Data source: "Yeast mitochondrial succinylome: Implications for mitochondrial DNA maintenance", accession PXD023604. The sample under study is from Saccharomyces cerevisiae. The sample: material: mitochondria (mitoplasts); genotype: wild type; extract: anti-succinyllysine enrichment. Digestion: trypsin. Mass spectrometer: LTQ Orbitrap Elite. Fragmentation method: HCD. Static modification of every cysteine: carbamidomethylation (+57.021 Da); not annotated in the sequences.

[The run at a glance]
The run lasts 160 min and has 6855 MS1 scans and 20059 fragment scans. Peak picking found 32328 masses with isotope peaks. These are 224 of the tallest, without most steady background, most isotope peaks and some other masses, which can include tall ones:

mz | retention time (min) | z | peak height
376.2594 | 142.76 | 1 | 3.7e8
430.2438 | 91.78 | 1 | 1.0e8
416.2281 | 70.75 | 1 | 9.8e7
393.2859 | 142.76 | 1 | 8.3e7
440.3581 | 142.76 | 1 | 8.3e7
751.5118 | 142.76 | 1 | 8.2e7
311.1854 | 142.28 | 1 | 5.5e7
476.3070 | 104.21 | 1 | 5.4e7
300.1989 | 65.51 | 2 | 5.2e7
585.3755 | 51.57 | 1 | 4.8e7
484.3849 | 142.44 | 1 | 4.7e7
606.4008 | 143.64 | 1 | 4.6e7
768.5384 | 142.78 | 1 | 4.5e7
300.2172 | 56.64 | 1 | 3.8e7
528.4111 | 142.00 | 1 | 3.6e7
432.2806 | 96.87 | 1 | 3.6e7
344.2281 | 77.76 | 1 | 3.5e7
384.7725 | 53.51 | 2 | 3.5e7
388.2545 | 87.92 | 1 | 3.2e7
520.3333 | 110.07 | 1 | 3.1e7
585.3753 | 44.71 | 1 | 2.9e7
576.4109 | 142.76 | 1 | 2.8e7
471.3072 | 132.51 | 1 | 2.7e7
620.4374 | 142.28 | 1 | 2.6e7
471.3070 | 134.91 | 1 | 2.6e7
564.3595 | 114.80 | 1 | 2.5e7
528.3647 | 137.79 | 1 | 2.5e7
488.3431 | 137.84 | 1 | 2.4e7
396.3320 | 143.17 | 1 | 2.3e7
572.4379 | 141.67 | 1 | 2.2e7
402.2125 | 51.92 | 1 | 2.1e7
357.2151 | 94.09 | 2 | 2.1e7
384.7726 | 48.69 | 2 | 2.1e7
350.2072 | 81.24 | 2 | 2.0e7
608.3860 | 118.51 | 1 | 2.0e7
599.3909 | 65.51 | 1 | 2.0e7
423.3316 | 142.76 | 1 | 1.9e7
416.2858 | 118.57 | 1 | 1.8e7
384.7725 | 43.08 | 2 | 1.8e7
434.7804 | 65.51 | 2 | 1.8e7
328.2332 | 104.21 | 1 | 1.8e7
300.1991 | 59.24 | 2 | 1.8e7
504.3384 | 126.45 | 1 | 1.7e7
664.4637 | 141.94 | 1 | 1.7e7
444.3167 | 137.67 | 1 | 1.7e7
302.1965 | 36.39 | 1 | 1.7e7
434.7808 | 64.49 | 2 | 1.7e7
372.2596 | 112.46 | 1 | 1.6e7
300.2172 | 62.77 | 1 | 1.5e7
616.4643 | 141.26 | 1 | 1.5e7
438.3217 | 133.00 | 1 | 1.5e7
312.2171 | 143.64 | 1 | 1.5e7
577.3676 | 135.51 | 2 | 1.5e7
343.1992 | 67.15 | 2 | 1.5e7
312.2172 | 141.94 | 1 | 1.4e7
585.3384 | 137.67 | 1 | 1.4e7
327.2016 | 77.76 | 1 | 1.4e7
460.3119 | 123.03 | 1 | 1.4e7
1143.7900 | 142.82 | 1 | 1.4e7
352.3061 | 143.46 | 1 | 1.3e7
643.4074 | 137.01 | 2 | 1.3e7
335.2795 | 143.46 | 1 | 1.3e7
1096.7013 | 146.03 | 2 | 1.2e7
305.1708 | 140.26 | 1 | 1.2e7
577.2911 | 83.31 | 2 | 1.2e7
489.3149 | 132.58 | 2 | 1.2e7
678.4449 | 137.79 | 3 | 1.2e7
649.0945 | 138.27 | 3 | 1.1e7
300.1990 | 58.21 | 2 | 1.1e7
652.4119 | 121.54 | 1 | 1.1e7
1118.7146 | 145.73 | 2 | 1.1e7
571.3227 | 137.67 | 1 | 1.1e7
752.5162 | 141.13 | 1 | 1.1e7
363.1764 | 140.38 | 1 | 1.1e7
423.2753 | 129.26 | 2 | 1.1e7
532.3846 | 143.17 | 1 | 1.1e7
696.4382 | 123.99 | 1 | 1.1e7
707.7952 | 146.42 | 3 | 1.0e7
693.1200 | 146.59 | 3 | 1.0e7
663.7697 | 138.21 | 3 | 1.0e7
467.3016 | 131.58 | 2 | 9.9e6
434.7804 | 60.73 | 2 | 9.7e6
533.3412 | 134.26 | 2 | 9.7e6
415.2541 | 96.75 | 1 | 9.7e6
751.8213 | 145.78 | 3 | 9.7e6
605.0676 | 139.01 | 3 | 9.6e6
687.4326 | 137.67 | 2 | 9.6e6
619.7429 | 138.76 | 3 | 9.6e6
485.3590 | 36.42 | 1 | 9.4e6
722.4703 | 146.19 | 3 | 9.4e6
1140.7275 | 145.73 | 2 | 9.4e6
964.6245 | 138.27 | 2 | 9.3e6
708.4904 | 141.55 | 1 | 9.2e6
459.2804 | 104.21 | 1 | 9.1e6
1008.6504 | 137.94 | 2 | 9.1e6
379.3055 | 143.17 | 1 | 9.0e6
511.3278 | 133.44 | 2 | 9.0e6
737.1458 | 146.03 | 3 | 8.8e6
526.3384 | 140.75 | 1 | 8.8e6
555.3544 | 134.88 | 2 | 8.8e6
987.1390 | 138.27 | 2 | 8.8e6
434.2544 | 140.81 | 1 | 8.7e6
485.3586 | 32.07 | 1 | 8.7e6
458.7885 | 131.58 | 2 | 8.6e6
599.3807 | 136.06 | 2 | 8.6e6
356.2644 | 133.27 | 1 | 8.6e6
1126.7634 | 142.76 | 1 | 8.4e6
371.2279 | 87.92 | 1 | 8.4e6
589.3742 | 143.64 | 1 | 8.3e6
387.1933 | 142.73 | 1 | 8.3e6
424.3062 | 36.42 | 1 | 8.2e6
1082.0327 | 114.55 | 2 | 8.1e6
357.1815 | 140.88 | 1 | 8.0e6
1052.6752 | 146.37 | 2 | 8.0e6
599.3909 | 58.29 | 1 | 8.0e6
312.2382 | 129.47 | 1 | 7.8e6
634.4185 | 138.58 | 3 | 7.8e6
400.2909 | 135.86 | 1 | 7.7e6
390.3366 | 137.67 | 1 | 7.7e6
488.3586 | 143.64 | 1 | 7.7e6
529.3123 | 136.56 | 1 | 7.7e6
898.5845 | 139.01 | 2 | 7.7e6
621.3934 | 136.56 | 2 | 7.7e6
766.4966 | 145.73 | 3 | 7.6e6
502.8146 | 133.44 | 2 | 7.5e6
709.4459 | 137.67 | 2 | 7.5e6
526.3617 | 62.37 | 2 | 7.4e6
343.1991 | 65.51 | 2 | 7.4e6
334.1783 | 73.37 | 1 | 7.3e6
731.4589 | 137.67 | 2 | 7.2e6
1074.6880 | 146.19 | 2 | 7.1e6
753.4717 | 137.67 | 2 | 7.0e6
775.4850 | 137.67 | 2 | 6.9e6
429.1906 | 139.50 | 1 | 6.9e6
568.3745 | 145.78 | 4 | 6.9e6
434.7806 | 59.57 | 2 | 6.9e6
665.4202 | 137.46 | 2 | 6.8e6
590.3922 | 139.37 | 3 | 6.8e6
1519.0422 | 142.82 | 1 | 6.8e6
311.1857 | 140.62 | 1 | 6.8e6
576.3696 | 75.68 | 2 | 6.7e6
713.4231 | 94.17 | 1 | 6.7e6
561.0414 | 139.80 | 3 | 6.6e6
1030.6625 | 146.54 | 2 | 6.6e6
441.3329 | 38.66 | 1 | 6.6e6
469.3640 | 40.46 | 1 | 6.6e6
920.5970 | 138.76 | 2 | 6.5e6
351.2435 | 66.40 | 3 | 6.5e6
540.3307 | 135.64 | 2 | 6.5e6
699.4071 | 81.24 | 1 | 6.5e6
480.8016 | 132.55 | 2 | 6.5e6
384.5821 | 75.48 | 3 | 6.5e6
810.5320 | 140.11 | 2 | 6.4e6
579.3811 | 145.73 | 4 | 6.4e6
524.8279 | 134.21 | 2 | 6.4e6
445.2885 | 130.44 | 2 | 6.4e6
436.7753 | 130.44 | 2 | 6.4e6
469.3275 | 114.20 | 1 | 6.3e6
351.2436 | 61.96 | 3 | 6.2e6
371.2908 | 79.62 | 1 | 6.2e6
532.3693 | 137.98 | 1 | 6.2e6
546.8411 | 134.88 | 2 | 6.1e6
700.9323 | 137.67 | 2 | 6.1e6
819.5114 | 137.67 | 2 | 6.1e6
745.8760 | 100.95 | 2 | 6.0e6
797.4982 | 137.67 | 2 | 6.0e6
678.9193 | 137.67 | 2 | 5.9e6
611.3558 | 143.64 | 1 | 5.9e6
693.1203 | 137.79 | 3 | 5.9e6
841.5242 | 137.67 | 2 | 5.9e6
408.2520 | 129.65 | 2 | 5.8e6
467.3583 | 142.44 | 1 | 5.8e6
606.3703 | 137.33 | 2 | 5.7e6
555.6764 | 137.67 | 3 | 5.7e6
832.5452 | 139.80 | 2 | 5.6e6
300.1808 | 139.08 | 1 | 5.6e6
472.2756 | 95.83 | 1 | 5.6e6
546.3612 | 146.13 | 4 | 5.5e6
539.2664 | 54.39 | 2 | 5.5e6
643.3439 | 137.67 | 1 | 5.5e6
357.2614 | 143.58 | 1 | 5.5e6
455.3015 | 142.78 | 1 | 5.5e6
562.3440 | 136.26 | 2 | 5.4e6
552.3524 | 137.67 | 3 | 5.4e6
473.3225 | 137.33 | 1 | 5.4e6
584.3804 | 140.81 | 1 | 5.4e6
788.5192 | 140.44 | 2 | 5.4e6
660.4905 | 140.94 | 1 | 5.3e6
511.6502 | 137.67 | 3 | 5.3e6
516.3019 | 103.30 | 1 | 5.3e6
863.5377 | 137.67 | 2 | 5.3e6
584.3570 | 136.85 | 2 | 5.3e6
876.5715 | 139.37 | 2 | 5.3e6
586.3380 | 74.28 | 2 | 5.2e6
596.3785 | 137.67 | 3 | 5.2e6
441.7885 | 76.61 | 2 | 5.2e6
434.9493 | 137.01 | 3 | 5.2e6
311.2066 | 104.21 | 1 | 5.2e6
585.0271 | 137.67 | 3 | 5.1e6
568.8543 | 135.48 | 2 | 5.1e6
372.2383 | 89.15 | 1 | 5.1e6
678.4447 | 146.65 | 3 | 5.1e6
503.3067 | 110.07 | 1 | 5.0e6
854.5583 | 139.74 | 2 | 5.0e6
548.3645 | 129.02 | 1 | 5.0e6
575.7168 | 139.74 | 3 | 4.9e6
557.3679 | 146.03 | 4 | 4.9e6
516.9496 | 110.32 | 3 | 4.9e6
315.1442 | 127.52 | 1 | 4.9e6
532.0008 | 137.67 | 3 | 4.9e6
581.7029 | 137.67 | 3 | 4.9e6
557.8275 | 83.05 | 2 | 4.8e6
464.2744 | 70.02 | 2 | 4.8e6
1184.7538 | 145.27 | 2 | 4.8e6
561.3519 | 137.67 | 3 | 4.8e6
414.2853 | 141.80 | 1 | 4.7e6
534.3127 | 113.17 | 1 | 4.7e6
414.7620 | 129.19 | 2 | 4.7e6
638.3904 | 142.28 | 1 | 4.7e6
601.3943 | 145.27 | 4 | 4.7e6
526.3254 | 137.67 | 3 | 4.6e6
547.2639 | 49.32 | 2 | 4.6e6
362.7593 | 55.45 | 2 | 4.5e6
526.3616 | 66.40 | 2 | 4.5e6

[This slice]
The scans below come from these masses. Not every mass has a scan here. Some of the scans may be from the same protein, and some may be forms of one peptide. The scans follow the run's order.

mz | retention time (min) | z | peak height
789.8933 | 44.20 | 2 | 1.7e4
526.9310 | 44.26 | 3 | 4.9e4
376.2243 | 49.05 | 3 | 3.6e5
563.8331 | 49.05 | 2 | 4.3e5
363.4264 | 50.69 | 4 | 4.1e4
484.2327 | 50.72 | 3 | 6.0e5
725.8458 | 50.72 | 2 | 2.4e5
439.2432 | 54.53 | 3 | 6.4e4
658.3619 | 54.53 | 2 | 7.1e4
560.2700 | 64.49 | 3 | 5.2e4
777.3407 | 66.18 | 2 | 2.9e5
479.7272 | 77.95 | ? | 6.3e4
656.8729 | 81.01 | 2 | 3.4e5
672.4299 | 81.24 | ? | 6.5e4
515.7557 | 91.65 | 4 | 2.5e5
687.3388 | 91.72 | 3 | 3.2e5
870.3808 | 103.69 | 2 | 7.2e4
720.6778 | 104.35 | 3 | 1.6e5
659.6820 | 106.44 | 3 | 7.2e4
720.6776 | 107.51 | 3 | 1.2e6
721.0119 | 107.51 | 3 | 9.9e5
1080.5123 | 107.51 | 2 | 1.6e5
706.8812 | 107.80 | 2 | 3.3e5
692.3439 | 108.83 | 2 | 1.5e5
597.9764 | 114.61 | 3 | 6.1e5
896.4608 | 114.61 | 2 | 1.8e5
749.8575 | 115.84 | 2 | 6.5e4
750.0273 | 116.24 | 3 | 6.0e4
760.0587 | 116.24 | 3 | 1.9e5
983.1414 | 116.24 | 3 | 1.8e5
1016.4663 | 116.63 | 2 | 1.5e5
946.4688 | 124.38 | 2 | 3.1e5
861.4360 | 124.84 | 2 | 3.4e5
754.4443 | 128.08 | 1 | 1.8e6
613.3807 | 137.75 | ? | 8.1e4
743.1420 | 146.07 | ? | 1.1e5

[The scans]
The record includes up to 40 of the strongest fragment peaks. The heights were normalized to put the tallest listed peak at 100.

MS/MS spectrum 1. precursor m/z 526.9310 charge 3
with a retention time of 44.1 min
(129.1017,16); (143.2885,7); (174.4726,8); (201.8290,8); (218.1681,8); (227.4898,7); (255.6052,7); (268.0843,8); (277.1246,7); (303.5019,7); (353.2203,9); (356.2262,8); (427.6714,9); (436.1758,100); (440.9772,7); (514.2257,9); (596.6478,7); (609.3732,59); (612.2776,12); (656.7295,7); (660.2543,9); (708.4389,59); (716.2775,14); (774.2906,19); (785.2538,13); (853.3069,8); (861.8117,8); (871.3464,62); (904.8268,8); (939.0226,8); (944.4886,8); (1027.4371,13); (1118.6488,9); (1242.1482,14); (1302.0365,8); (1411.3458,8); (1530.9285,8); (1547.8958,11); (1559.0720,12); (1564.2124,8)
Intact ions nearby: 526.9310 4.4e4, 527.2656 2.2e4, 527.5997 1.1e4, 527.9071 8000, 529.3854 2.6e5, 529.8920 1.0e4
Ion assignments:
436.1758,y7++
871.3464,y7
609.3732,b6
708.4389,b7
774.2906,y6
716.2775,int. PNDDHH
1027.4371,y9
612.2776,y11++
660.2543,y5
353.2203,int. PVGV
514.2257,y9++
356.2262,b3
Suggested sequence: KLNPVGVPNDDHHH [good, 90%]

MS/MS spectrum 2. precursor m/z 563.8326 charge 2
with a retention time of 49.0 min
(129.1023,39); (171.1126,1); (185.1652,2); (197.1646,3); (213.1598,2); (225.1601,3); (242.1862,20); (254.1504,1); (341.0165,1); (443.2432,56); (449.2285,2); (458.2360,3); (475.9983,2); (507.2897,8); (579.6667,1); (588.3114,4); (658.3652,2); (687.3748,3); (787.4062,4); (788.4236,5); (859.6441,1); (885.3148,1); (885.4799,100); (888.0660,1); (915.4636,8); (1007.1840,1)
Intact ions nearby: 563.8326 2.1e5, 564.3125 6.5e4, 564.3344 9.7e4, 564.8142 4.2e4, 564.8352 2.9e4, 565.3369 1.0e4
Ion assignments:
885.4799,y8
443.2432,y8++
242.1862,b2
507.2897,y9++
788.4236,y7
588.3114,y5
225.1601,b2-NH3
687.3748,y6
171.1126,int. VA
Suggested sequence: LKPTVNEVAR [firm, 99%]

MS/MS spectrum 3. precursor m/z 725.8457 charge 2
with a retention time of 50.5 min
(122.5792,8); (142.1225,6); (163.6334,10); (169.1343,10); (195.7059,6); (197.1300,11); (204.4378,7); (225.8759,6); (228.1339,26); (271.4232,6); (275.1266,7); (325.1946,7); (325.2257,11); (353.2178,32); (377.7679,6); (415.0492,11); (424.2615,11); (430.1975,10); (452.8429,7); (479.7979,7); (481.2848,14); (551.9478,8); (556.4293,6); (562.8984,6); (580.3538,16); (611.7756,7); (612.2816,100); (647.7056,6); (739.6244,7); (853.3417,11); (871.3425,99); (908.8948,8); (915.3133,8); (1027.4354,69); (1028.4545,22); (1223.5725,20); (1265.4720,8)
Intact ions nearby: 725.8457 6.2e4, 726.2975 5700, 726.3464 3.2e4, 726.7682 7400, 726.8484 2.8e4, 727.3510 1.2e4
Relative to scan 1, the neutral mass is about 128.09 Da lighter. The peaks in common include scan 1's y7, y9 and y11++. Moved by the same mass: that scan's b3 to 228.1339 (b2 here), b6 to 481.2848 (b5 here), b7 to 580.3538 (b6 here).
Ion assignments:
612.2816,y11++
871.3425,y7
1027.4354,y9
353.2178,int. PVGV
228.1339,b2
1223.5725,y11
580.3538,b6
481.2848,b5
424.2615,b4
853.3417,y7-H2O
197.1300,int. PV
430.1975,y3
169.1343,int. PV-CO
275.1266,y2-H2O
325.1946,b3
Suggested sequence: LNPVGVPNDDHHH [good, 90%]

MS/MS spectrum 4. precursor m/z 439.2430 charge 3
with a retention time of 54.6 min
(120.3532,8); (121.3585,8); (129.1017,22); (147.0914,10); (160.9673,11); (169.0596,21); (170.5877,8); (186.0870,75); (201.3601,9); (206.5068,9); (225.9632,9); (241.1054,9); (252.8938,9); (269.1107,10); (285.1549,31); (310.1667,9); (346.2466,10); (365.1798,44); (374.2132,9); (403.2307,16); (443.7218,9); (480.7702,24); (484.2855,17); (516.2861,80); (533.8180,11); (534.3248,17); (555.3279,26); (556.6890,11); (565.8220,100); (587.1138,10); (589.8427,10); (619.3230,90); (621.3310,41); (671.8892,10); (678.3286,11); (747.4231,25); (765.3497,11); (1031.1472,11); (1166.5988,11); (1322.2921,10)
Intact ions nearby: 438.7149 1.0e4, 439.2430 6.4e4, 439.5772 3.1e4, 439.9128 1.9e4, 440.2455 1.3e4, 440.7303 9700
Ion assignments:
565.8220,y10++
619.3230,y5
516.2861,y9++
186.0870,b2
621.3310,y11-NH3++
285.1549,b3
555.3279,y5-CH4SO
747.4231,y6
480.7702,y8++
169.0596,b2-NH3
484.2855,y9-CH4SO++
310.1667,y5++
374.2132,y6++
Suggested sequence: GQVANVKPSLM(+15.99)R [good, 90%]

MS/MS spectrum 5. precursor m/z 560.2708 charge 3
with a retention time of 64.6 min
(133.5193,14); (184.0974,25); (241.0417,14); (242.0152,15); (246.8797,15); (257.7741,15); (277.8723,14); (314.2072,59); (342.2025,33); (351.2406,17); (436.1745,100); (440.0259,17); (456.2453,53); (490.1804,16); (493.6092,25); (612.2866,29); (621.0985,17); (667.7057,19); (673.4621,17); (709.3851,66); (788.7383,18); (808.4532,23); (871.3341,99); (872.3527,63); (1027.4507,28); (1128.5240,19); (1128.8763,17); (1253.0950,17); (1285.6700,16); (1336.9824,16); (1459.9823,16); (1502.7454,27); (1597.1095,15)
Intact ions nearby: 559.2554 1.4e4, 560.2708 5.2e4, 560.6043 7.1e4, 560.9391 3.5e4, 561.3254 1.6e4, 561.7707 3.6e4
Ion assignments:
436.1745,y7++
871.3341,y7
709.3851,b6
314.2072,a2
456.2453,b3
342.2025,b2
612.2866,y11++
808.4532,b7
Suggested sequence: K(+100.02)LNPVGVPNDDHHH [tentative, 40%]

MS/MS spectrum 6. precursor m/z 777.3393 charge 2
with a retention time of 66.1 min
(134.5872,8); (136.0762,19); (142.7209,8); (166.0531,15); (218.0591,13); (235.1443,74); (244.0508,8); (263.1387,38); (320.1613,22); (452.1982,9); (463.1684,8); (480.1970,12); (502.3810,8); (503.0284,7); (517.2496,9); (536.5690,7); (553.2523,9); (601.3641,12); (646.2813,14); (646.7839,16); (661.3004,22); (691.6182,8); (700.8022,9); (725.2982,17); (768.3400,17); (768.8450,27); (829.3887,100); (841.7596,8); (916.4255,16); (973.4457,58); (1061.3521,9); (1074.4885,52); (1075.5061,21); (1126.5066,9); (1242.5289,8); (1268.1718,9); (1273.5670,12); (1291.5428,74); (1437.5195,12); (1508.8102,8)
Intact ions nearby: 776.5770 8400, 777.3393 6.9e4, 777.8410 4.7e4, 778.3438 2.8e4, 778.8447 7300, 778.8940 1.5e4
Ion assignments:
829.3887,y8
235.1443,a2
1291.5428,y13
973.4457,y10
1074.4885,y11
263.1387,b2
768.8450,prec-H2O++ iso1
320.1613,b3
661.3004,y6
136.0762,immonium Y
725.2982,b7
768.3400,prec-H2O++
646.7839,y13++ iso1
916.4255,y9
166.0531,y1
646.2813,y13++
218.0591,int. GC
480.1970,b4
517.2496,y4
452.1982,a4
Suggested sequence: YVGCTGSPAGSHTIM(+15.99) [firm, 99%]

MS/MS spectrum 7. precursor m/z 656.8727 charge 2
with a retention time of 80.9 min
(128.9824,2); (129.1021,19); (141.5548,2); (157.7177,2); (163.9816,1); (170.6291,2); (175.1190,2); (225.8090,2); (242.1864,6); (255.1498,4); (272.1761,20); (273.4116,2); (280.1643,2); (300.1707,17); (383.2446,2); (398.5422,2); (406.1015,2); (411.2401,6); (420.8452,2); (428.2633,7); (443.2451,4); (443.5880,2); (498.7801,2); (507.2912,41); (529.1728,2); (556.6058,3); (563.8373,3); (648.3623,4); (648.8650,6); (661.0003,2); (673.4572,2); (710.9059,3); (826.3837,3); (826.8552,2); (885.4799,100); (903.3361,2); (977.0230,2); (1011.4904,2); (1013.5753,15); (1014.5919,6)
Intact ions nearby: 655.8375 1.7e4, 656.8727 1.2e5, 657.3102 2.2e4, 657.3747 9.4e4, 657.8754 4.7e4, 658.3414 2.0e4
Against scan 2, this peptide measures about 186.08 Da heavier. The peaks in common include that scan's y8, y8++ and y9++. Shifted by that mass: that scan's b2 to 428.2633 (b3 here).
Ion assignments:
885.4799,y8
507.2912,y9++
272.1761,a2
300.1707,b2
1013.5753,y9
428.2633,b3
648.8650,prec-NH3++ iso1
411.2401,b3-NH3
242.1864,int. LK
443.2451,y8++
648.3623,prec-NH3++
563.8373,y10++
175.1190,y1
498.7801,y9-NH3++
Suggested sequence: WLKPTVNEVAR [fair, 75%]

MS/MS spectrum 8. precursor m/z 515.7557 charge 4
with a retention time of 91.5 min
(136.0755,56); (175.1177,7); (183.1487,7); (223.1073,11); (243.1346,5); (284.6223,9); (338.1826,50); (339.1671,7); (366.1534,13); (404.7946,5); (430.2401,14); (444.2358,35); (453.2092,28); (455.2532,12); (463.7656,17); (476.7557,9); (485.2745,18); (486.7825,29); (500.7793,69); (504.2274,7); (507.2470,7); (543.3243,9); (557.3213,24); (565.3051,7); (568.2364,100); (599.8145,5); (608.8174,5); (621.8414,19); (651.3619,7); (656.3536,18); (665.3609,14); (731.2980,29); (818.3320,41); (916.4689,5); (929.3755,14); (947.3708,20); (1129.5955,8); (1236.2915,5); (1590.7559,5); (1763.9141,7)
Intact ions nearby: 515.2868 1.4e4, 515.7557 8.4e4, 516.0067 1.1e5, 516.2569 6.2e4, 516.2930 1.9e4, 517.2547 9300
Ion assignments:
568.2364,y4
500.7793,b9++
136.0755,immonium Y
338.1826,y2
818.3320,y6
444.2358,b8++
731.2980,y5
453.2092,y3
557.3213,b10++
947.3708,y7
621.8414,b11++
656.3536,b12-H2O++
665.3609,b12++
366.1534,y5++
284.6223,y4++
339.1671,b6++
175.1177,y1
243.1346,int. IE
Suggested sequence: KGTM(+15.99)KDPIIIESYDDYR [firm, 99%]

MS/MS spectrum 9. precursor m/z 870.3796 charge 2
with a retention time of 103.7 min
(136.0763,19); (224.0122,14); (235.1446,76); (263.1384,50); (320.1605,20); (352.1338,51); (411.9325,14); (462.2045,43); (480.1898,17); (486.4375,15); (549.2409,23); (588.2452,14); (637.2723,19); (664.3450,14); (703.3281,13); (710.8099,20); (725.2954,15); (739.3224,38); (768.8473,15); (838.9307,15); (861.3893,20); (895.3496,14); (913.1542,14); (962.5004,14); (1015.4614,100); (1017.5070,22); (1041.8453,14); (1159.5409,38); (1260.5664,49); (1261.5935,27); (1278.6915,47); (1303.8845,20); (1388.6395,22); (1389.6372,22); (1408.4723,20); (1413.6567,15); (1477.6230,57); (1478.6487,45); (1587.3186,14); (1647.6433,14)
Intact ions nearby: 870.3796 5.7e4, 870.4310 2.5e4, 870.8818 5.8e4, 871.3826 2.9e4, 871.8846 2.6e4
Relative to scan 6, the neutral mass is about 186.08 Da heavier. Shared peaks include scan 6's b2, b3, b4 and b7. Moved by the same mass: scan 6's y1 to 352.1338 (y2 here), y4 to 703.3281 (y5 here), y8 to 1015.4614 (y9 here), y10 to 1159.5409 (y11 here), y11 to 1260.5664 (y12 here).
Ion assignments:
1015.4614,y9
235.1446,a2
1477.6230,y14
352.1338,y2
263.1384,b2
1260.5664,y12
739.3224,y14++
1159.5409,y11
1389.6372,b14 iso1
1388.6395,b14
861.3893,prec-H2O++
710.8099,y13++
320.1605,b3
136.0763,immonium Y
480.1898,b4
725.2954,b7
703.3281,y5
Suggested sequence: YVGCTGSPAGSHTIM(+15.99)W [good, 90%]

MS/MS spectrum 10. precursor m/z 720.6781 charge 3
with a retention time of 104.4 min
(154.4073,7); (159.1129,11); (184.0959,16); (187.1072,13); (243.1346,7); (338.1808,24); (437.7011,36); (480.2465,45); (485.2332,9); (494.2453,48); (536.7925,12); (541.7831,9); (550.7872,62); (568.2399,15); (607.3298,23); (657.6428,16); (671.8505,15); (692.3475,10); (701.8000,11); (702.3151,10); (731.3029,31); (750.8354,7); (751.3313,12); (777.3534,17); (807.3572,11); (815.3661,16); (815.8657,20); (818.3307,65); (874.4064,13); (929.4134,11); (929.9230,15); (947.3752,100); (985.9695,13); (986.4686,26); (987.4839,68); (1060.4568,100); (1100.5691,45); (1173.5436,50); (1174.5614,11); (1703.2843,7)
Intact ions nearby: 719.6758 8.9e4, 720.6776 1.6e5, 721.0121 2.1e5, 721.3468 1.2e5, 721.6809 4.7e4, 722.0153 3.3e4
Against scan 8, this peptide measures about 100.02 Da heavier. The peaks in common include scan 8's y2, y4, y5, y6 and y7. Shifted by that mass, divided by the ion's charge: that scan's b8++ to 494.2453, b9++ to 550.7872, b10++ to 607.3298, b11++ to 671.8505.
Ion assignments:
947.3752,y7
1060.4568,y8
987.4839,b8
818.3307,y6
550.7872,b9++
1173.5436,y9
494.2453,b8++
1100.5691,b9
437.7011,b7++
731.3029,y5
338.1808,y2
607.3298,b10++
777.3534,b6
671.8505,b11++
568.2399,y4
874.4064,b7
692.3475,y11++
485.2332,b8-H2O++
541.7831,b9-H2O++
243.1346,int. IE
Suggested sequence: K(+100.02)GTM(+15.99)KDPIIIESYDDYR [fair, 65%]; KGTM(+15.99)K(+100.02)DPIIIESYDDYR [speculative, 30%]
Localization is not certain.

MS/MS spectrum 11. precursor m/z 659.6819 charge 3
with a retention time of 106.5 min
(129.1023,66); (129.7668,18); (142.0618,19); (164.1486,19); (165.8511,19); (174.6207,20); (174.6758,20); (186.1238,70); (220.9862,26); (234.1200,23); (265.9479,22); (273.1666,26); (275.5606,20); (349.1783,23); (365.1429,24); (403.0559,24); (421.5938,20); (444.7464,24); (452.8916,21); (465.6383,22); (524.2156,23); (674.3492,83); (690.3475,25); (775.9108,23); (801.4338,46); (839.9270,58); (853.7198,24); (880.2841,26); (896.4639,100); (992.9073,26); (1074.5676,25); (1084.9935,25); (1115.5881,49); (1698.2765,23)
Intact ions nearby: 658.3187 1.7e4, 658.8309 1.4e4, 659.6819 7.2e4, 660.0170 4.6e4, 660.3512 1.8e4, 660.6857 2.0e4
Ion assignments:
896.4639,y16++
674.3492,y6
186.1238,b2
839.9270,y15++
690.3475,y12++
1074.5676,b10
349.1783,y3
Suggested sequence: GKLEGIDVFDTKPLDSSR [good, 90%]

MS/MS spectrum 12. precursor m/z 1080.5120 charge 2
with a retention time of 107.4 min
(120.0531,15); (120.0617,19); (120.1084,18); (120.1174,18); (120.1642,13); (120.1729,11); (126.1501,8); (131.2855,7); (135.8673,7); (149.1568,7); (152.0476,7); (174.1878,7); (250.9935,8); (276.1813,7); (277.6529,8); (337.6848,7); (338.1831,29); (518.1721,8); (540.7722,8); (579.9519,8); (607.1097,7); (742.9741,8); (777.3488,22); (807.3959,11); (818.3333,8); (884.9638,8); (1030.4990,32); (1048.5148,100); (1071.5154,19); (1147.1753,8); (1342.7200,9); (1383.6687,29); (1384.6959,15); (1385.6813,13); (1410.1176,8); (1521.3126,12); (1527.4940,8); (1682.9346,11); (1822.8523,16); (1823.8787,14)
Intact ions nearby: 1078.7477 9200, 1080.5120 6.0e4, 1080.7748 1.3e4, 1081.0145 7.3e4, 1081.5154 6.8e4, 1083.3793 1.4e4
Ion assignments:
1048.5148,prec-CH4SO++
338.1831,y2
1383.6687,y11
777.3488,b6
1071.5154,prec-H2O++
1822.8523,b15
818.3333,y6
Suggested sequence: K(+100.02)GTM(+15.99)KDPIIIESYDDYR [tentative, 45%]; KGTM(+15.99)K(+100.02)DPIIIESYDDYR [speculative, 10%]
Localization is not certain.

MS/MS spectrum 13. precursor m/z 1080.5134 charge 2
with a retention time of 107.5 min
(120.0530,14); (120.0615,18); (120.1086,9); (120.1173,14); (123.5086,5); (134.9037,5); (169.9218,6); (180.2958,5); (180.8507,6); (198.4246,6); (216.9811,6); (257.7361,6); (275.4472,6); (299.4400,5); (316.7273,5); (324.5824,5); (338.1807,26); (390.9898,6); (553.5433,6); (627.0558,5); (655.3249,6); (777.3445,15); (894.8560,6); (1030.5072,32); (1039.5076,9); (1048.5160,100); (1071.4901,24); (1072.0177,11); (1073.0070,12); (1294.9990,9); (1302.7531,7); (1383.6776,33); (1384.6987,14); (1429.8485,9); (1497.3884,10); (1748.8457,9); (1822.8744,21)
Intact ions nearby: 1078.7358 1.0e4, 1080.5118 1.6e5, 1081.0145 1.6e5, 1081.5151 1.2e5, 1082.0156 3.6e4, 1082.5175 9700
Ion assignments:
1048.5160,prec-CH4SO++
1383.6776,y11
338.1807,y2
1071.4901,prec-H2O++
1822.8744,b15
777.3445,b6
1072.0177,prec-NH3++
Suggested sequence: K(+100.02)GTM(+15.99)KDPIIIESYDDYR [tentative, 50%]; KGTM(+15.99)K(+100.02)DPIIIESYDDYR [speculative, 5%]
Localization is not certain.

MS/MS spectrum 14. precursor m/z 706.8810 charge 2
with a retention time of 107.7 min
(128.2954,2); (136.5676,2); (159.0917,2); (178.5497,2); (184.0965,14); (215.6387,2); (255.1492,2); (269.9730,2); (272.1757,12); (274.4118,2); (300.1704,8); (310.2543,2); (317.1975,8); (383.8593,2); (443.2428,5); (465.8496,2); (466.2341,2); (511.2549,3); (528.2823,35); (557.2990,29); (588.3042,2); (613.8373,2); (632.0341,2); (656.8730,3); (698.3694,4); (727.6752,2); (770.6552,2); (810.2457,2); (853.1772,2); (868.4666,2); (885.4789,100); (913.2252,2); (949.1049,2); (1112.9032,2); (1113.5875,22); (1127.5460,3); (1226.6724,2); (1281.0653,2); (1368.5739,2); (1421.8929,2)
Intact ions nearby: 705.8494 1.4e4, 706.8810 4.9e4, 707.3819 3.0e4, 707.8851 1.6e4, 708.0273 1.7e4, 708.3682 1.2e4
Ion assignments:
885.4789,y8
528.2823,b3
557.2990,y9++
1113.5875,y9
272.1757,a2
300.1704,b2
443.2428,y8++
698.3694,prec-NH3++
511.2549,b3-NH3
1226.6724,y10
588.3042,y5
613.8373,y10++
159.0917,immonium W
Suggested sequence: WLK(+100.02)PTVNEVAR [tentative, 40%]

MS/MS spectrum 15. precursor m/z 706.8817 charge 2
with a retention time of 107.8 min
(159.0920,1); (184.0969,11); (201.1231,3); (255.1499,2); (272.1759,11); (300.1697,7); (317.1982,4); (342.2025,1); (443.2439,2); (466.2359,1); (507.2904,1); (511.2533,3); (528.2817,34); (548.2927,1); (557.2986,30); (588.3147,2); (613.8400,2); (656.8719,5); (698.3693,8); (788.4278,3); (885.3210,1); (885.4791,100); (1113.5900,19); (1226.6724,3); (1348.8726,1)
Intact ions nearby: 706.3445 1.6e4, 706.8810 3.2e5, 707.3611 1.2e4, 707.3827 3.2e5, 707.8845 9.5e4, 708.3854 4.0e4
Against scan 2, this peptide measures about 286.10 Da heavier. Shared peaks include that scan's y5, y7, y8 and y8++. Shifted by that mass: that scan's b2 to 528.2817 (b3 here).
Ion assignments:
885.4791,y8
528.2817,b3
557.2986,y9++
1113.5900,y9
272.1759,a2
698.3693,prec-NH3++
300.1697,b2
201.1231,int. TV
1226.6724,y10
511.2533,b3-NH3
788.4278,y7
588.3147,y5
613.8400,y10++
443.2439,y8++
159.0920,immonium W
548.2927,y9-H2O++
342.2025,int. LK(+100.02)
Suggested sequence: WLK(+100.02)PTVNEVAR [good, 90%]

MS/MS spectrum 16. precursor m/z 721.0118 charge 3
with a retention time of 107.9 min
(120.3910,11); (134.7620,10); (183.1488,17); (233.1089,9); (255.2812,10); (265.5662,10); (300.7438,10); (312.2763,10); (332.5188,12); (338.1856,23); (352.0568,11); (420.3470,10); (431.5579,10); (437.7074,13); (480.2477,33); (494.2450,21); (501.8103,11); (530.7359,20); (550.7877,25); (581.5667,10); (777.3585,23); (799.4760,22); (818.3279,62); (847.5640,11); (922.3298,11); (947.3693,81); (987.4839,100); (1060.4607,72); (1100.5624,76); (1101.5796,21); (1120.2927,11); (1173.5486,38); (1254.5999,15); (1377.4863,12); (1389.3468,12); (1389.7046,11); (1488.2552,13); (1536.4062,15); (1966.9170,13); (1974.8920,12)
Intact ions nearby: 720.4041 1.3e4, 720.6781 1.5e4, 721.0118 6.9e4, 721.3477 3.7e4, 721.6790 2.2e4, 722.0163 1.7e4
Ion assignments:
987.4839,b8
947.3693,y7
1100.5624,b9
1060.4607,y8
818.3279,y6
1173.5486,y9
550.7877,b9++
777.3585,b6
338.1856,y2
494.2450,b8++
530.7359,y8++
437.7074,b7++
Suggested sequence: K(+100.02)GTM(+15.99)KDPIIIESYDDYR at M+1 [tentative, 50%]; KGTM(+15.99)K(+100.02)DPIIIESYDDYR at M+1 [speculative, 25%]
Localization is not certain.

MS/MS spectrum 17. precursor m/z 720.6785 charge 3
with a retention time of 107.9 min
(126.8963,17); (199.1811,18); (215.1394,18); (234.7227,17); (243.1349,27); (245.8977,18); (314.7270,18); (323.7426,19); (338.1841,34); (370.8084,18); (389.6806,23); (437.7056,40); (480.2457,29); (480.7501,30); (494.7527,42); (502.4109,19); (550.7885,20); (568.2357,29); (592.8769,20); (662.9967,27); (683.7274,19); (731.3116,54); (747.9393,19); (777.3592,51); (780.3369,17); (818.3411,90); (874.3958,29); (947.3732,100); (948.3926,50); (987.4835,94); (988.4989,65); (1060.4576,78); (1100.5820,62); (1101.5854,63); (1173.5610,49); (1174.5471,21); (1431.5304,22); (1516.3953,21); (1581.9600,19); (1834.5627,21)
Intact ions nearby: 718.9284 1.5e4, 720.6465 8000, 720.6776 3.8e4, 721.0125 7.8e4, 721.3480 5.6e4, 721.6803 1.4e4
Ion assignments:
947.3732,y7
987.4835,b8
818.3411,y6
1060.4576,y8
1101.5854,b9 iso1
1100.5820,b9
731.3116,y5
777.3592,b6
1173.5610,y9
437.7056,b7++
338.1841,y2
568.2357,y4
874.3958,b7
243.1349,int. IE
550.7885,b9++
215.1394,int. IE-CO
Suggested sequence: K(+100.02)GTM(+15.99)KDPIIIESYDDYR [tentative, 50%]; KGTM(+15.99)K(+100.02)DPIIIESYDDYR [tentative, 50%]
Localization is not certain.

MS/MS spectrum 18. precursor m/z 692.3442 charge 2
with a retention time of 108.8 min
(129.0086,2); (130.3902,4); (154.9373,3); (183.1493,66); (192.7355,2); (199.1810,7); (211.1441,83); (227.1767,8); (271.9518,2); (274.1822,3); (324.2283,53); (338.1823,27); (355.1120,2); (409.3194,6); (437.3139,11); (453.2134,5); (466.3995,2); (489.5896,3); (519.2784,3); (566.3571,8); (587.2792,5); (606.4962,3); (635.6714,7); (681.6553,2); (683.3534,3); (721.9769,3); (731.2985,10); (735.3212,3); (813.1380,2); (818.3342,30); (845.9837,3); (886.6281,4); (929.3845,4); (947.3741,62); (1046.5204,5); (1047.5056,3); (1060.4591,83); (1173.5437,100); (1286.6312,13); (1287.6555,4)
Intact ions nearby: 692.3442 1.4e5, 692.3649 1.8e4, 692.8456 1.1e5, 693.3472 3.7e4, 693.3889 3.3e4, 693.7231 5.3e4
Relative to scan 8, the neutral mass is about 676.32 Da lighter. Shared peaks include that scan's y2, y3, y5, y6 and y7.
Ion assignments:
1173.5437,y9
1060.4591,y8
211.1441,b2
183.1493,a2
947.3741,y7
324.2283,b3
818.3342,y6
338.1823,y2
1286.6312,y10
437.3139,b4
731.2985,y5
227.1767,int. II
566.3571,b5
199.1810,int. II-CO
409.3194,a4
1046.5204,b9
587.2792,y9++
453.2134,y3
Suggested sequence: PIIIESYDDYR [firm, 99%]

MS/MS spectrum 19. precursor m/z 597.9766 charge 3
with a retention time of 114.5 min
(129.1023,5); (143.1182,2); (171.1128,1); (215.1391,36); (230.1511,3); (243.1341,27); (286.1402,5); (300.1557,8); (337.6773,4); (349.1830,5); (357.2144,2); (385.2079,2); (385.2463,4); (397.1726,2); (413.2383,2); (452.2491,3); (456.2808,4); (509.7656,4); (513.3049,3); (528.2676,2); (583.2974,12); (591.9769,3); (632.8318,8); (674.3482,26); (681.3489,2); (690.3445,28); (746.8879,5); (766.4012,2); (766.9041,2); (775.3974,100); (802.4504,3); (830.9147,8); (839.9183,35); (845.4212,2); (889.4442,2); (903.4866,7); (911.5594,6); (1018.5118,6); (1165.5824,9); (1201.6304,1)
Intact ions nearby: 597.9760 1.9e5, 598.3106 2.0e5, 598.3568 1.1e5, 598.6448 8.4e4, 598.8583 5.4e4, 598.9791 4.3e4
Against scan 11, this peptide measures about 185.12 Da lighter. Recurring here: that scan's y3, y6, y12++ and y15++.
Ion assignments:
775.3974,y14++
215.1391,a2
839.9183,y15++
690.3445,y12++
243.1341,b2
674.3482,y6
583.2974,y10++
1165.5824,y10
300.1557,b3
632.8318,y11++
830.9147,y15-H2O++
903.4866,y8
1018.5118,y9
746.8879,y13++
286.1402,int. GID
349.1830,y3
509.7656,y9++
385.2463,a4
337.6773,y6++
452.2491,y8++
802.4504,y7
230.1511,int. TK
591.9769,prec-H2O+++
143.1182,int. GI-CO
528.2676,b5
385.2079,int. GIDV
413.2383,b4
171.1128,int. GI
Suggested sequence: LEGIDVFDTKPLDSSR [firm, 99%]

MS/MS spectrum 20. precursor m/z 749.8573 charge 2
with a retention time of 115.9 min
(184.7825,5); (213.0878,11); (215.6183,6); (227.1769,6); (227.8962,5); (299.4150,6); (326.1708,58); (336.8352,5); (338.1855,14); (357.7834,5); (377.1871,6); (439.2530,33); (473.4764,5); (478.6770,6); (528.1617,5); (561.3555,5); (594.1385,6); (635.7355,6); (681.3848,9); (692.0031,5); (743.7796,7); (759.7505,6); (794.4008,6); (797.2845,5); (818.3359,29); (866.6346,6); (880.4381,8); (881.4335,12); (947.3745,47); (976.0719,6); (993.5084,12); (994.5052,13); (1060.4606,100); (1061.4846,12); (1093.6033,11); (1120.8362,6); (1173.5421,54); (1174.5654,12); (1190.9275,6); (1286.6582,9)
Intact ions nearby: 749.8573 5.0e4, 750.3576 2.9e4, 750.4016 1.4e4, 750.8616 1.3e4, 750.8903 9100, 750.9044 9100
Against scan 18, the neutral mass is about 115.03 Da heavier. The peaks in common include that scan's y2, y6, y7, y8 and y9. Moved by the same mass: that scan's b2 to 326.1708 (b3 here), b3 to 439.2530 (b4 here), b5 to 681.3848 (b6 here).
Ion assignments:
1060.4606,y8
326.1708,b3
1173.5421,y9
947.3745,y7
439.2530,b4
818.3359,y6
338.1855,y2
213.0878,b2
681.3848,b6
227.1769,int. II
Suggested sequence: DPIIIESYDDYR [firm, 99%]

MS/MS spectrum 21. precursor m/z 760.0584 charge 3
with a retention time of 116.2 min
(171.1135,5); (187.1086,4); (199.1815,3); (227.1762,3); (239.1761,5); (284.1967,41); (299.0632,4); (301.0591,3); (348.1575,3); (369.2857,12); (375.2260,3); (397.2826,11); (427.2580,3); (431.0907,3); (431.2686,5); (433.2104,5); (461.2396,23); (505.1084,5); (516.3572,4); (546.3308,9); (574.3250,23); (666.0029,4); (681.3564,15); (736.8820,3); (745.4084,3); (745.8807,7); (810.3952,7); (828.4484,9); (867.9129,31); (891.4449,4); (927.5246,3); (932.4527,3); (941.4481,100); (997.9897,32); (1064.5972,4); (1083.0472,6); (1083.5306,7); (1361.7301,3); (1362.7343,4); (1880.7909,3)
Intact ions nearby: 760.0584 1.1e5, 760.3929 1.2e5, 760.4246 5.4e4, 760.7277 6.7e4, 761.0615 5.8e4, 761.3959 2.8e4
Ion assignments:
941.4481,y16++
284.1967,b3
997.9897,y17++
867.9129,y15++
681.3564,y12++
369.2857,a4
397.2826,b4
828.4484,y7
810.3952,y14++
745.8807,y13++
1083.0472,y19++
431.2686,int. GLIF
171.1135,b2
1362.7343,y12 iso1
199.1815,int. LI-CO
1361.7301,y12
932.4527,y16-H2O++
227.1762,int. LI
927.5246,y8
375.2260,y2
736.8820,y13-H2O++
Suggested sequence: LGLIFDEEPAEHVGPVAEKK(+100.02) [fair, 65%]; LGLIFDEEPAEHVGPVAEK(+100.02)K [speculative, 30%]
Localization is not certain.

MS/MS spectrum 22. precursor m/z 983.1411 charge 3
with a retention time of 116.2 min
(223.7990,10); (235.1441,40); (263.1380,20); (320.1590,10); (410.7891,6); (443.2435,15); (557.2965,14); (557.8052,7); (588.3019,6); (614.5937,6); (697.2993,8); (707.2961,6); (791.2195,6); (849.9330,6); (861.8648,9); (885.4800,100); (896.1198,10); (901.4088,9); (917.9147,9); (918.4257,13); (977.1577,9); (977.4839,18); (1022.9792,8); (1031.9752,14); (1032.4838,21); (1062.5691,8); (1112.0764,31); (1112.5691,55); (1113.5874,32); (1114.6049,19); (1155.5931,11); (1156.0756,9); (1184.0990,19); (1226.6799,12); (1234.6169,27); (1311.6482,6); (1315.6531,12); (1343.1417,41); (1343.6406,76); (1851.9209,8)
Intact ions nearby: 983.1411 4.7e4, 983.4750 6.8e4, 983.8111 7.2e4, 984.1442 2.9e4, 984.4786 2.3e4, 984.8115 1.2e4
Relative to scan 9, the neutral mass is about 1207.66 Da heavier. Recurring here: scan 9's b2 and b3. Moved by the same mass, divided by the ion's charge: scan 9's y14++ to 1343.1417 (y24++ here).
Ion assignments:
885.4800,y8
1343.6406,y24++ iso1
1112.5691,y19++ iso1
1343.1417,y24++
235.1441,a2
1113.5874,y9
1112.0764,y19++
1234.6169,y22++
1032.4838,b18++ iso1
263.1380,b2
1184.0990,y21++
977.4839,prec-NH3+++
443.2435,y8++
1031.9752,b18++
557.2965,y9++
1226.6799,y10
1155.5931,y20++
320.1590,b3
917.9147,b17++
1022.9792,b18-H2O++
588.3019,y5
Suggested sequence: YVGCTGSPAGSHTIM(+15.99)WLK(+100.02)PTVNEVAR [good, 90%]

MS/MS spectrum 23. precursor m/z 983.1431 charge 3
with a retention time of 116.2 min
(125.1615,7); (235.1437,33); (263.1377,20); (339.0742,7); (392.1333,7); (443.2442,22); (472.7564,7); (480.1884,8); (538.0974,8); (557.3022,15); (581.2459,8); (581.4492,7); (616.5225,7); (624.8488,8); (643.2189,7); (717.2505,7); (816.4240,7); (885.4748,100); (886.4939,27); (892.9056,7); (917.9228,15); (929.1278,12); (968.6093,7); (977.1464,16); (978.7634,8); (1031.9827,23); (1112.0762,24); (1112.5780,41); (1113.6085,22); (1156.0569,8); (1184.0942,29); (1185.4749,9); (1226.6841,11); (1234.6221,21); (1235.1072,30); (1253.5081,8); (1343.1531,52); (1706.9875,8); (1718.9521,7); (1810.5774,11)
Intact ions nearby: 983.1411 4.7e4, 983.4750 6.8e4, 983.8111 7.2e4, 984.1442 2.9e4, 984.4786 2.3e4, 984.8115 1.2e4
Same precursor as scan 22 and at about the same time. The peaks in common include that scan's y8++, y9, y9++, y10, y19++, y21++, y22++ and y24++.
Ion assignments:
885.4748,y8
1343.1531,y24++
1112.5780,y19++ iso1
235.1437,a2
1184.0942,y21++
1112.0762,y19++
1031.9827,b18++
443.2442,y8++
1113.6085,y9
1234.6221,y22++
263.1377,b2
977.1464,prec-H2O+++
557.3022,y9++
917.9228,b17++
1226.6841,y10
480.1884,b4
581.2459,b5
Suggested sequence: YVGCTGSPAGSHTIM(+15.99)WLK(+100.02)PTVNEVAR [good, 90%]

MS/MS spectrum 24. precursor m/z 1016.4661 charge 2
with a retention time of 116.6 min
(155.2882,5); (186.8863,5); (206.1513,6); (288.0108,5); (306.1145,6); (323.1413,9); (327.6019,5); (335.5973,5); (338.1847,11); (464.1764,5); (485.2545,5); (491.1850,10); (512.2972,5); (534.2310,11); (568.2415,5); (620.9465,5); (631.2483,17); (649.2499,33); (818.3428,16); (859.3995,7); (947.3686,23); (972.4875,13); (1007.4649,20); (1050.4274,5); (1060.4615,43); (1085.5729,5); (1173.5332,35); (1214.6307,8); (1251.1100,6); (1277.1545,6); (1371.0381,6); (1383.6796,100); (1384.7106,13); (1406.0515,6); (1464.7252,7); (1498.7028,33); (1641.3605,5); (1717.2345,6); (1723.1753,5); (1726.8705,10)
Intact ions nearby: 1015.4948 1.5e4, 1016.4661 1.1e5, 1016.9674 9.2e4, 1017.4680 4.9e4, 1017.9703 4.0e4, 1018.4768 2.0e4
Against scan 8, this peptide measures about 28.08 Da lighter. Recurring here: that scan's y2, y4, y6 and y7.
Ion assignments:
1383.6796,y11
1060.4615,y8
1173.5332,y9
649.2499,b5
1498.7028,y12
947.3686,y7
1007.4649,prec-H2O++
631.2483,b5-H2O
818.3428,y6
972.4875,b8
534.2310,b4
338.1847,y2
491.1850,int. M(+15.99)K(+100.02)D
1214.6307,b10
859.3995,b7
1464.7252,b12
306.1145,b3
568.2415,y4
1085.5729,b9
Suggested sequence: GTM(+15.99)K(+100.02)DPIIIESYDDYR [firm, 99%]

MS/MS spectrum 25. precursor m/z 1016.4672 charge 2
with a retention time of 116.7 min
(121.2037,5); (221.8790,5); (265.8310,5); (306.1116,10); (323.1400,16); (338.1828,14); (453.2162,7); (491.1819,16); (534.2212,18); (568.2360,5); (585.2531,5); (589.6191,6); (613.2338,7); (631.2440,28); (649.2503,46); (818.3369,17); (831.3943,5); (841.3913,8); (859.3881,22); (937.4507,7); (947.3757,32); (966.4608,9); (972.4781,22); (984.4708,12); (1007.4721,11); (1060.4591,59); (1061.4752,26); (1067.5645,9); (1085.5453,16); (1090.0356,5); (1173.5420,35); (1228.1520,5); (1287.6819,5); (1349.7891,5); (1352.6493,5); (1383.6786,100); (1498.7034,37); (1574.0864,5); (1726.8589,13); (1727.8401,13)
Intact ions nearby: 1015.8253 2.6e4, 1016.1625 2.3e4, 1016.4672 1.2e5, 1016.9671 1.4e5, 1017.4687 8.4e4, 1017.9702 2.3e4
The same precursor as scan 24 and at about the same time. Shared peaks include that scan's y2, y4, y6, y7, y8, y9, y11 and y12.
Ion assignments:
1383.6786,y11
1060.4591,y8
649.2503,b5
1498.7034,y12
1173.5420,y9
947.3757,y7
631.2440,b5-H2O
859.3881,b7
972.4781,b8
534.2212,b4
818.3369,y6
491.1819,int. M(+15.99)K(+100.02)D
338.1828,y2
984.4708,prec-CH4SO++
306.1116,b3
831.3943,a7
585.2531,b5-CH4SO
568.2360,y4
Suggested sequence: GTM(+15.99)K(+100.02)DPIIIESYDDYR [firm, 99%]

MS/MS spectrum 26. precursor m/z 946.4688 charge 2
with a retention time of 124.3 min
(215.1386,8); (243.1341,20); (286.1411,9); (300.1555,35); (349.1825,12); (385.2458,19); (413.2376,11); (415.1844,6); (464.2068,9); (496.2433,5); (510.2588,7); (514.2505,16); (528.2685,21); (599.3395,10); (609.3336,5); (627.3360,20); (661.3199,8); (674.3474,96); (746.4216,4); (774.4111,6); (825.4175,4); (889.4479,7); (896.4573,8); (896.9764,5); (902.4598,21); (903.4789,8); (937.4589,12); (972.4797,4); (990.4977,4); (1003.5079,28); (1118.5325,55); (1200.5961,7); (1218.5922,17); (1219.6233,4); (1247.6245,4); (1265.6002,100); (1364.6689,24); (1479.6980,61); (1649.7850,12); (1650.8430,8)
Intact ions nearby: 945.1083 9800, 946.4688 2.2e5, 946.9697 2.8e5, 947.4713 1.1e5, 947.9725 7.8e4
Relative to scan 19, the neutral mass is about 100.02 Da heavier. Shared peaks include that scan's b2, b3, b4, b5, y3 and y6. Shifted by that mass: scan 19's y7 to 902.4598, y8 to 1003.5079, y9 to 1118.5325, y10 to 1265.6002.
Ion assignments:
1265.6002,y10
674.3474,y6
1479.6980,y12
1118.5325,y9
300.1555,b3
1003.5079,y8
1364.6689,y11
528.2685,b5
902.4598,y7
627.3360,b6
243.1341,b2
385.2458,a4
1218.5922,b10
349.1825,y3
937.4589,prec-H2O++
413.2376,b4
599.3395,a6
464.2068,y4
286.1411,int. GID
215.1386,a2
510.2588,b5-H2O
774.4111,b7
415.1844,int. EGID
Suggested sequence: LEGIDVFDTK(+100.02)PLDSSR [firm, 99%]

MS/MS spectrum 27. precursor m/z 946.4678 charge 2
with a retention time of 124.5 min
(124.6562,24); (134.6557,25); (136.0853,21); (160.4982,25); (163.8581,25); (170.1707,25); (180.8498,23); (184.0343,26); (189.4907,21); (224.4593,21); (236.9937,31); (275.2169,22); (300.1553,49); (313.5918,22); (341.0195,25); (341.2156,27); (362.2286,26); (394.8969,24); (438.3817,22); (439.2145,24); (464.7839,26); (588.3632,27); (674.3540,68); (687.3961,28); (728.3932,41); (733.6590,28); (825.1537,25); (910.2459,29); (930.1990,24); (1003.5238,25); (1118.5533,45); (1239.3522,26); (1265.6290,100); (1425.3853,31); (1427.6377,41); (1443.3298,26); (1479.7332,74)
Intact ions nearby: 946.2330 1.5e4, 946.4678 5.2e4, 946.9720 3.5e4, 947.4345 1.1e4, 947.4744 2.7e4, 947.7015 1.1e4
The same precursor as scan 26 and at about the same time. Shared peaks include scan 26's b3, y6, y8 and y9.
Ion assignments:
674.3540,y6
300.1553,b3
1118.5533,y9
1003.5238,y8
Suggested sequence: LEGIDVFDTK(+100.02)PLDSSR [good, 90%]

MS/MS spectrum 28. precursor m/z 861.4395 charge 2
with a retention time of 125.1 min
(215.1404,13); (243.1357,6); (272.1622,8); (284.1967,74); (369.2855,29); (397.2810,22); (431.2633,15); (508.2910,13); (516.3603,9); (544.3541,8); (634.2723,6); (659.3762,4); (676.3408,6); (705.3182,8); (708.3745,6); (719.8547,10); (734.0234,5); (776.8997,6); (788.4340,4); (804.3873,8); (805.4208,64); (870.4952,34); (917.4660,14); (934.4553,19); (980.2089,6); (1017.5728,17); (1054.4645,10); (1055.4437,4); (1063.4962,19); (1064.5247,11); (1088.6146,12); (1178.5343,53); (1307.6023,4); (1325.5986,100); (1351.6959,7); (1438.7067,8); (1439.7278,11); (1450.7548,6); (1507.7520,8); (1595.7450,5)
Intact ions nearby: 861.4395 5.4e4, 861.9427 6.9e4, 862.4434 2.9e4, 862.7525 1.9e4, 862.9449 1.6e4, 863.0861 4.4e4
Ion assignments:
1325.5986,y12
284.1967,b3
805.4208,y8
1178.5343,y11
369.2855,a4
397.2810,b4
1063.4962,y10
934.4553,y9
917.4660,b8
508.2910,y5
215.1404,y2
719.8547,y13++
516.3603,a5
544.3541,b5
1438.7067,y13
272.1622,y3
1507.7520,b14
1450.7548,b13
676.3408,b12++
708.3745,y7
788.4340,b7
659.3762,b6
1307.6023,y12-H2O
Suggested sequence: LGLIFDEEPAEHVGPV [firm, 99%]

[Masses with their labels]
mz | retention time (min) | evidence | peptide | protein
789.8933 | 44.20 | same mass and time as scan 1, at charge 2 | KLNPVGVPNDDHHH | COX4
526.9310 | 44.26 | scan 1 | KLNPVGVPNDDHHH | COX4
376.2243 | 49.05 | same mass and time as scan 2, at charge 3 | LKPTVNEVAR | COX4
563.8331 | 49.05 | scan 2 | LKPTVNEVAR | COX4
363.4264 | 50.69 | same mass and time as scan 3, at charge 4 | LNPVGVPNDDHHH | COX4
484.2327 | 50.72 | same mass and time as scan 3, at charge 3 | LNPVGVPNDDHHH | COX4
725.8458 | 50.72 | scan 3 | LNPVGVPNDDHHH | COX4
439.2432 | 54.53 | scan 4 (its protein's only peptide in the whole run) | GQVANVKPSLM(+15.99)R | MRPL50 (rests on one peptide)
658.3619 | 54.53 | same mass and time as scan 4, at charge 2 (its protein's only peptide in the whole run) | GQVANVKPSLM(+15.99)R | MRPL50 (rests on one peptide)
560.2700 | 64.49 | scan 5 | K(+100.02)LNPVGVPNDDHHH (only a guess) | COX4, if the peptide is right
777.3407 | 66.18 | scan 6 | YVGCTGSPAGSHTIM(+15.99) | COX4
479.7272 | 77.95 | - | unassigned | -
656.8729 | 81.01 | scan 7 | WLKPTVNEVAR (uncertain) | COX4, if the peptide is right
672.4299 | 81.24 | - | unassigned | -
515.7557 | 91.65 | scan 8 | KGTM(+15.99)KDPIIIESYDDYR | COX4
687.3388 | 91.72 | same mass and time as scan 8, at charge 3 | KGTM(+15.99)KDPIIIESYDDYR | COX4
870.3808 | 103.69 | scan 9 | YVGCTGSPAGSHTIM(+15.99)W | COX4
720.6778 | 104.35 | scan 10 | K(+100.02)GTM(+15.99)KDPIIIESYDDYR (site uncertain) | COX4
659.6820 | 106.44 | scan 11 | GKLEGIDVFDTKPLDSSR | COX4
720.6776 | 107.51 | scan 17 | K(+100.02)GTM(+15.99)KDPIIIESYDDYR (site uncertain) | COX4
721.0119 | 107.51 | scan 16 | K(+100.02)GTM(+15.99)KDPIIIESYDDYR at M+1 (only a guess) | COX4, if the peptide is right
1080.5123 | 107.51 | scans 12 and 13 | K(+100.02)GTM(+15.99)KDPIIIESYDDYR (uncertain) | COX4, if the peptide is right
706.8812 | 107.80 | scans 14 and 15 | WLK(+100.02)PTVNEVAR | COX4
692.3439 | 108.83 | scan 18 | PIIIESYDDYR | COX4
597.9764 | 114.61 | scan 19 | LEGIDVFDTKPLDSSR | COX4
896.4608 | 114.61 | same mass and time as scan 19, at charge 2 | LEGIDVFDTKPLDSSR | COX4
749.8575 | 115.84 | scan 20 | DPIIIESYDDYR | COX4
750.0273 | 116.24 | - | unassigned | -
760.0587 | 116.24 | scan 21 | LGLIFDEEPAEHVGPVAEKK(+100.02) (site uncertain) | YRO2
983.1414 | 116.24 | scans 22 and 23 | YVGCTGSPAGSHTIM(+15.99)WLK(+100.02)PTVNEVAR | COX4
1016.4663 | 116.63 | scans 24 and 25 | GTM(+15.99)K(+100.02)DPIIIESYDDYR | COX4
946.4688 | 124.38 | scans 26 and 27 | LEGIDVFDTK(+100.02)PLDSSR | COX4
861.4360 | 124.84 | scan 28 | LGLIFDEEPAEHVGPV | YRO2
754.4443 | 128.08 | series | likely a PEG-type polymer or detergent, in a series 44.026 Da apart in neutral mass | -
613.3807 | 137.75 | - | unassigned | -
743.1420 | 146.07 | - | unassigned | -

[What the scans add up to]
- Scans 1, 2, 3, 6, 8, 9, 10, 11, 15, 17, 18, 19, 20, 22, 23, 24, 25, 26 and 27: 13 peptides of Cytochrome c oxidase subunit 4, mitochondrial (COX4, P04037). These scans cover residues 73-133 and 142-155 of its 155 residues. Scans 5, 7, 12, 13, 14 and 16 may belong here too.
- Scans 21 and 28: 2 peptides of Protein YRO2 (YRO2, P38079). These scans cover residues 268-287 of its 344 residues.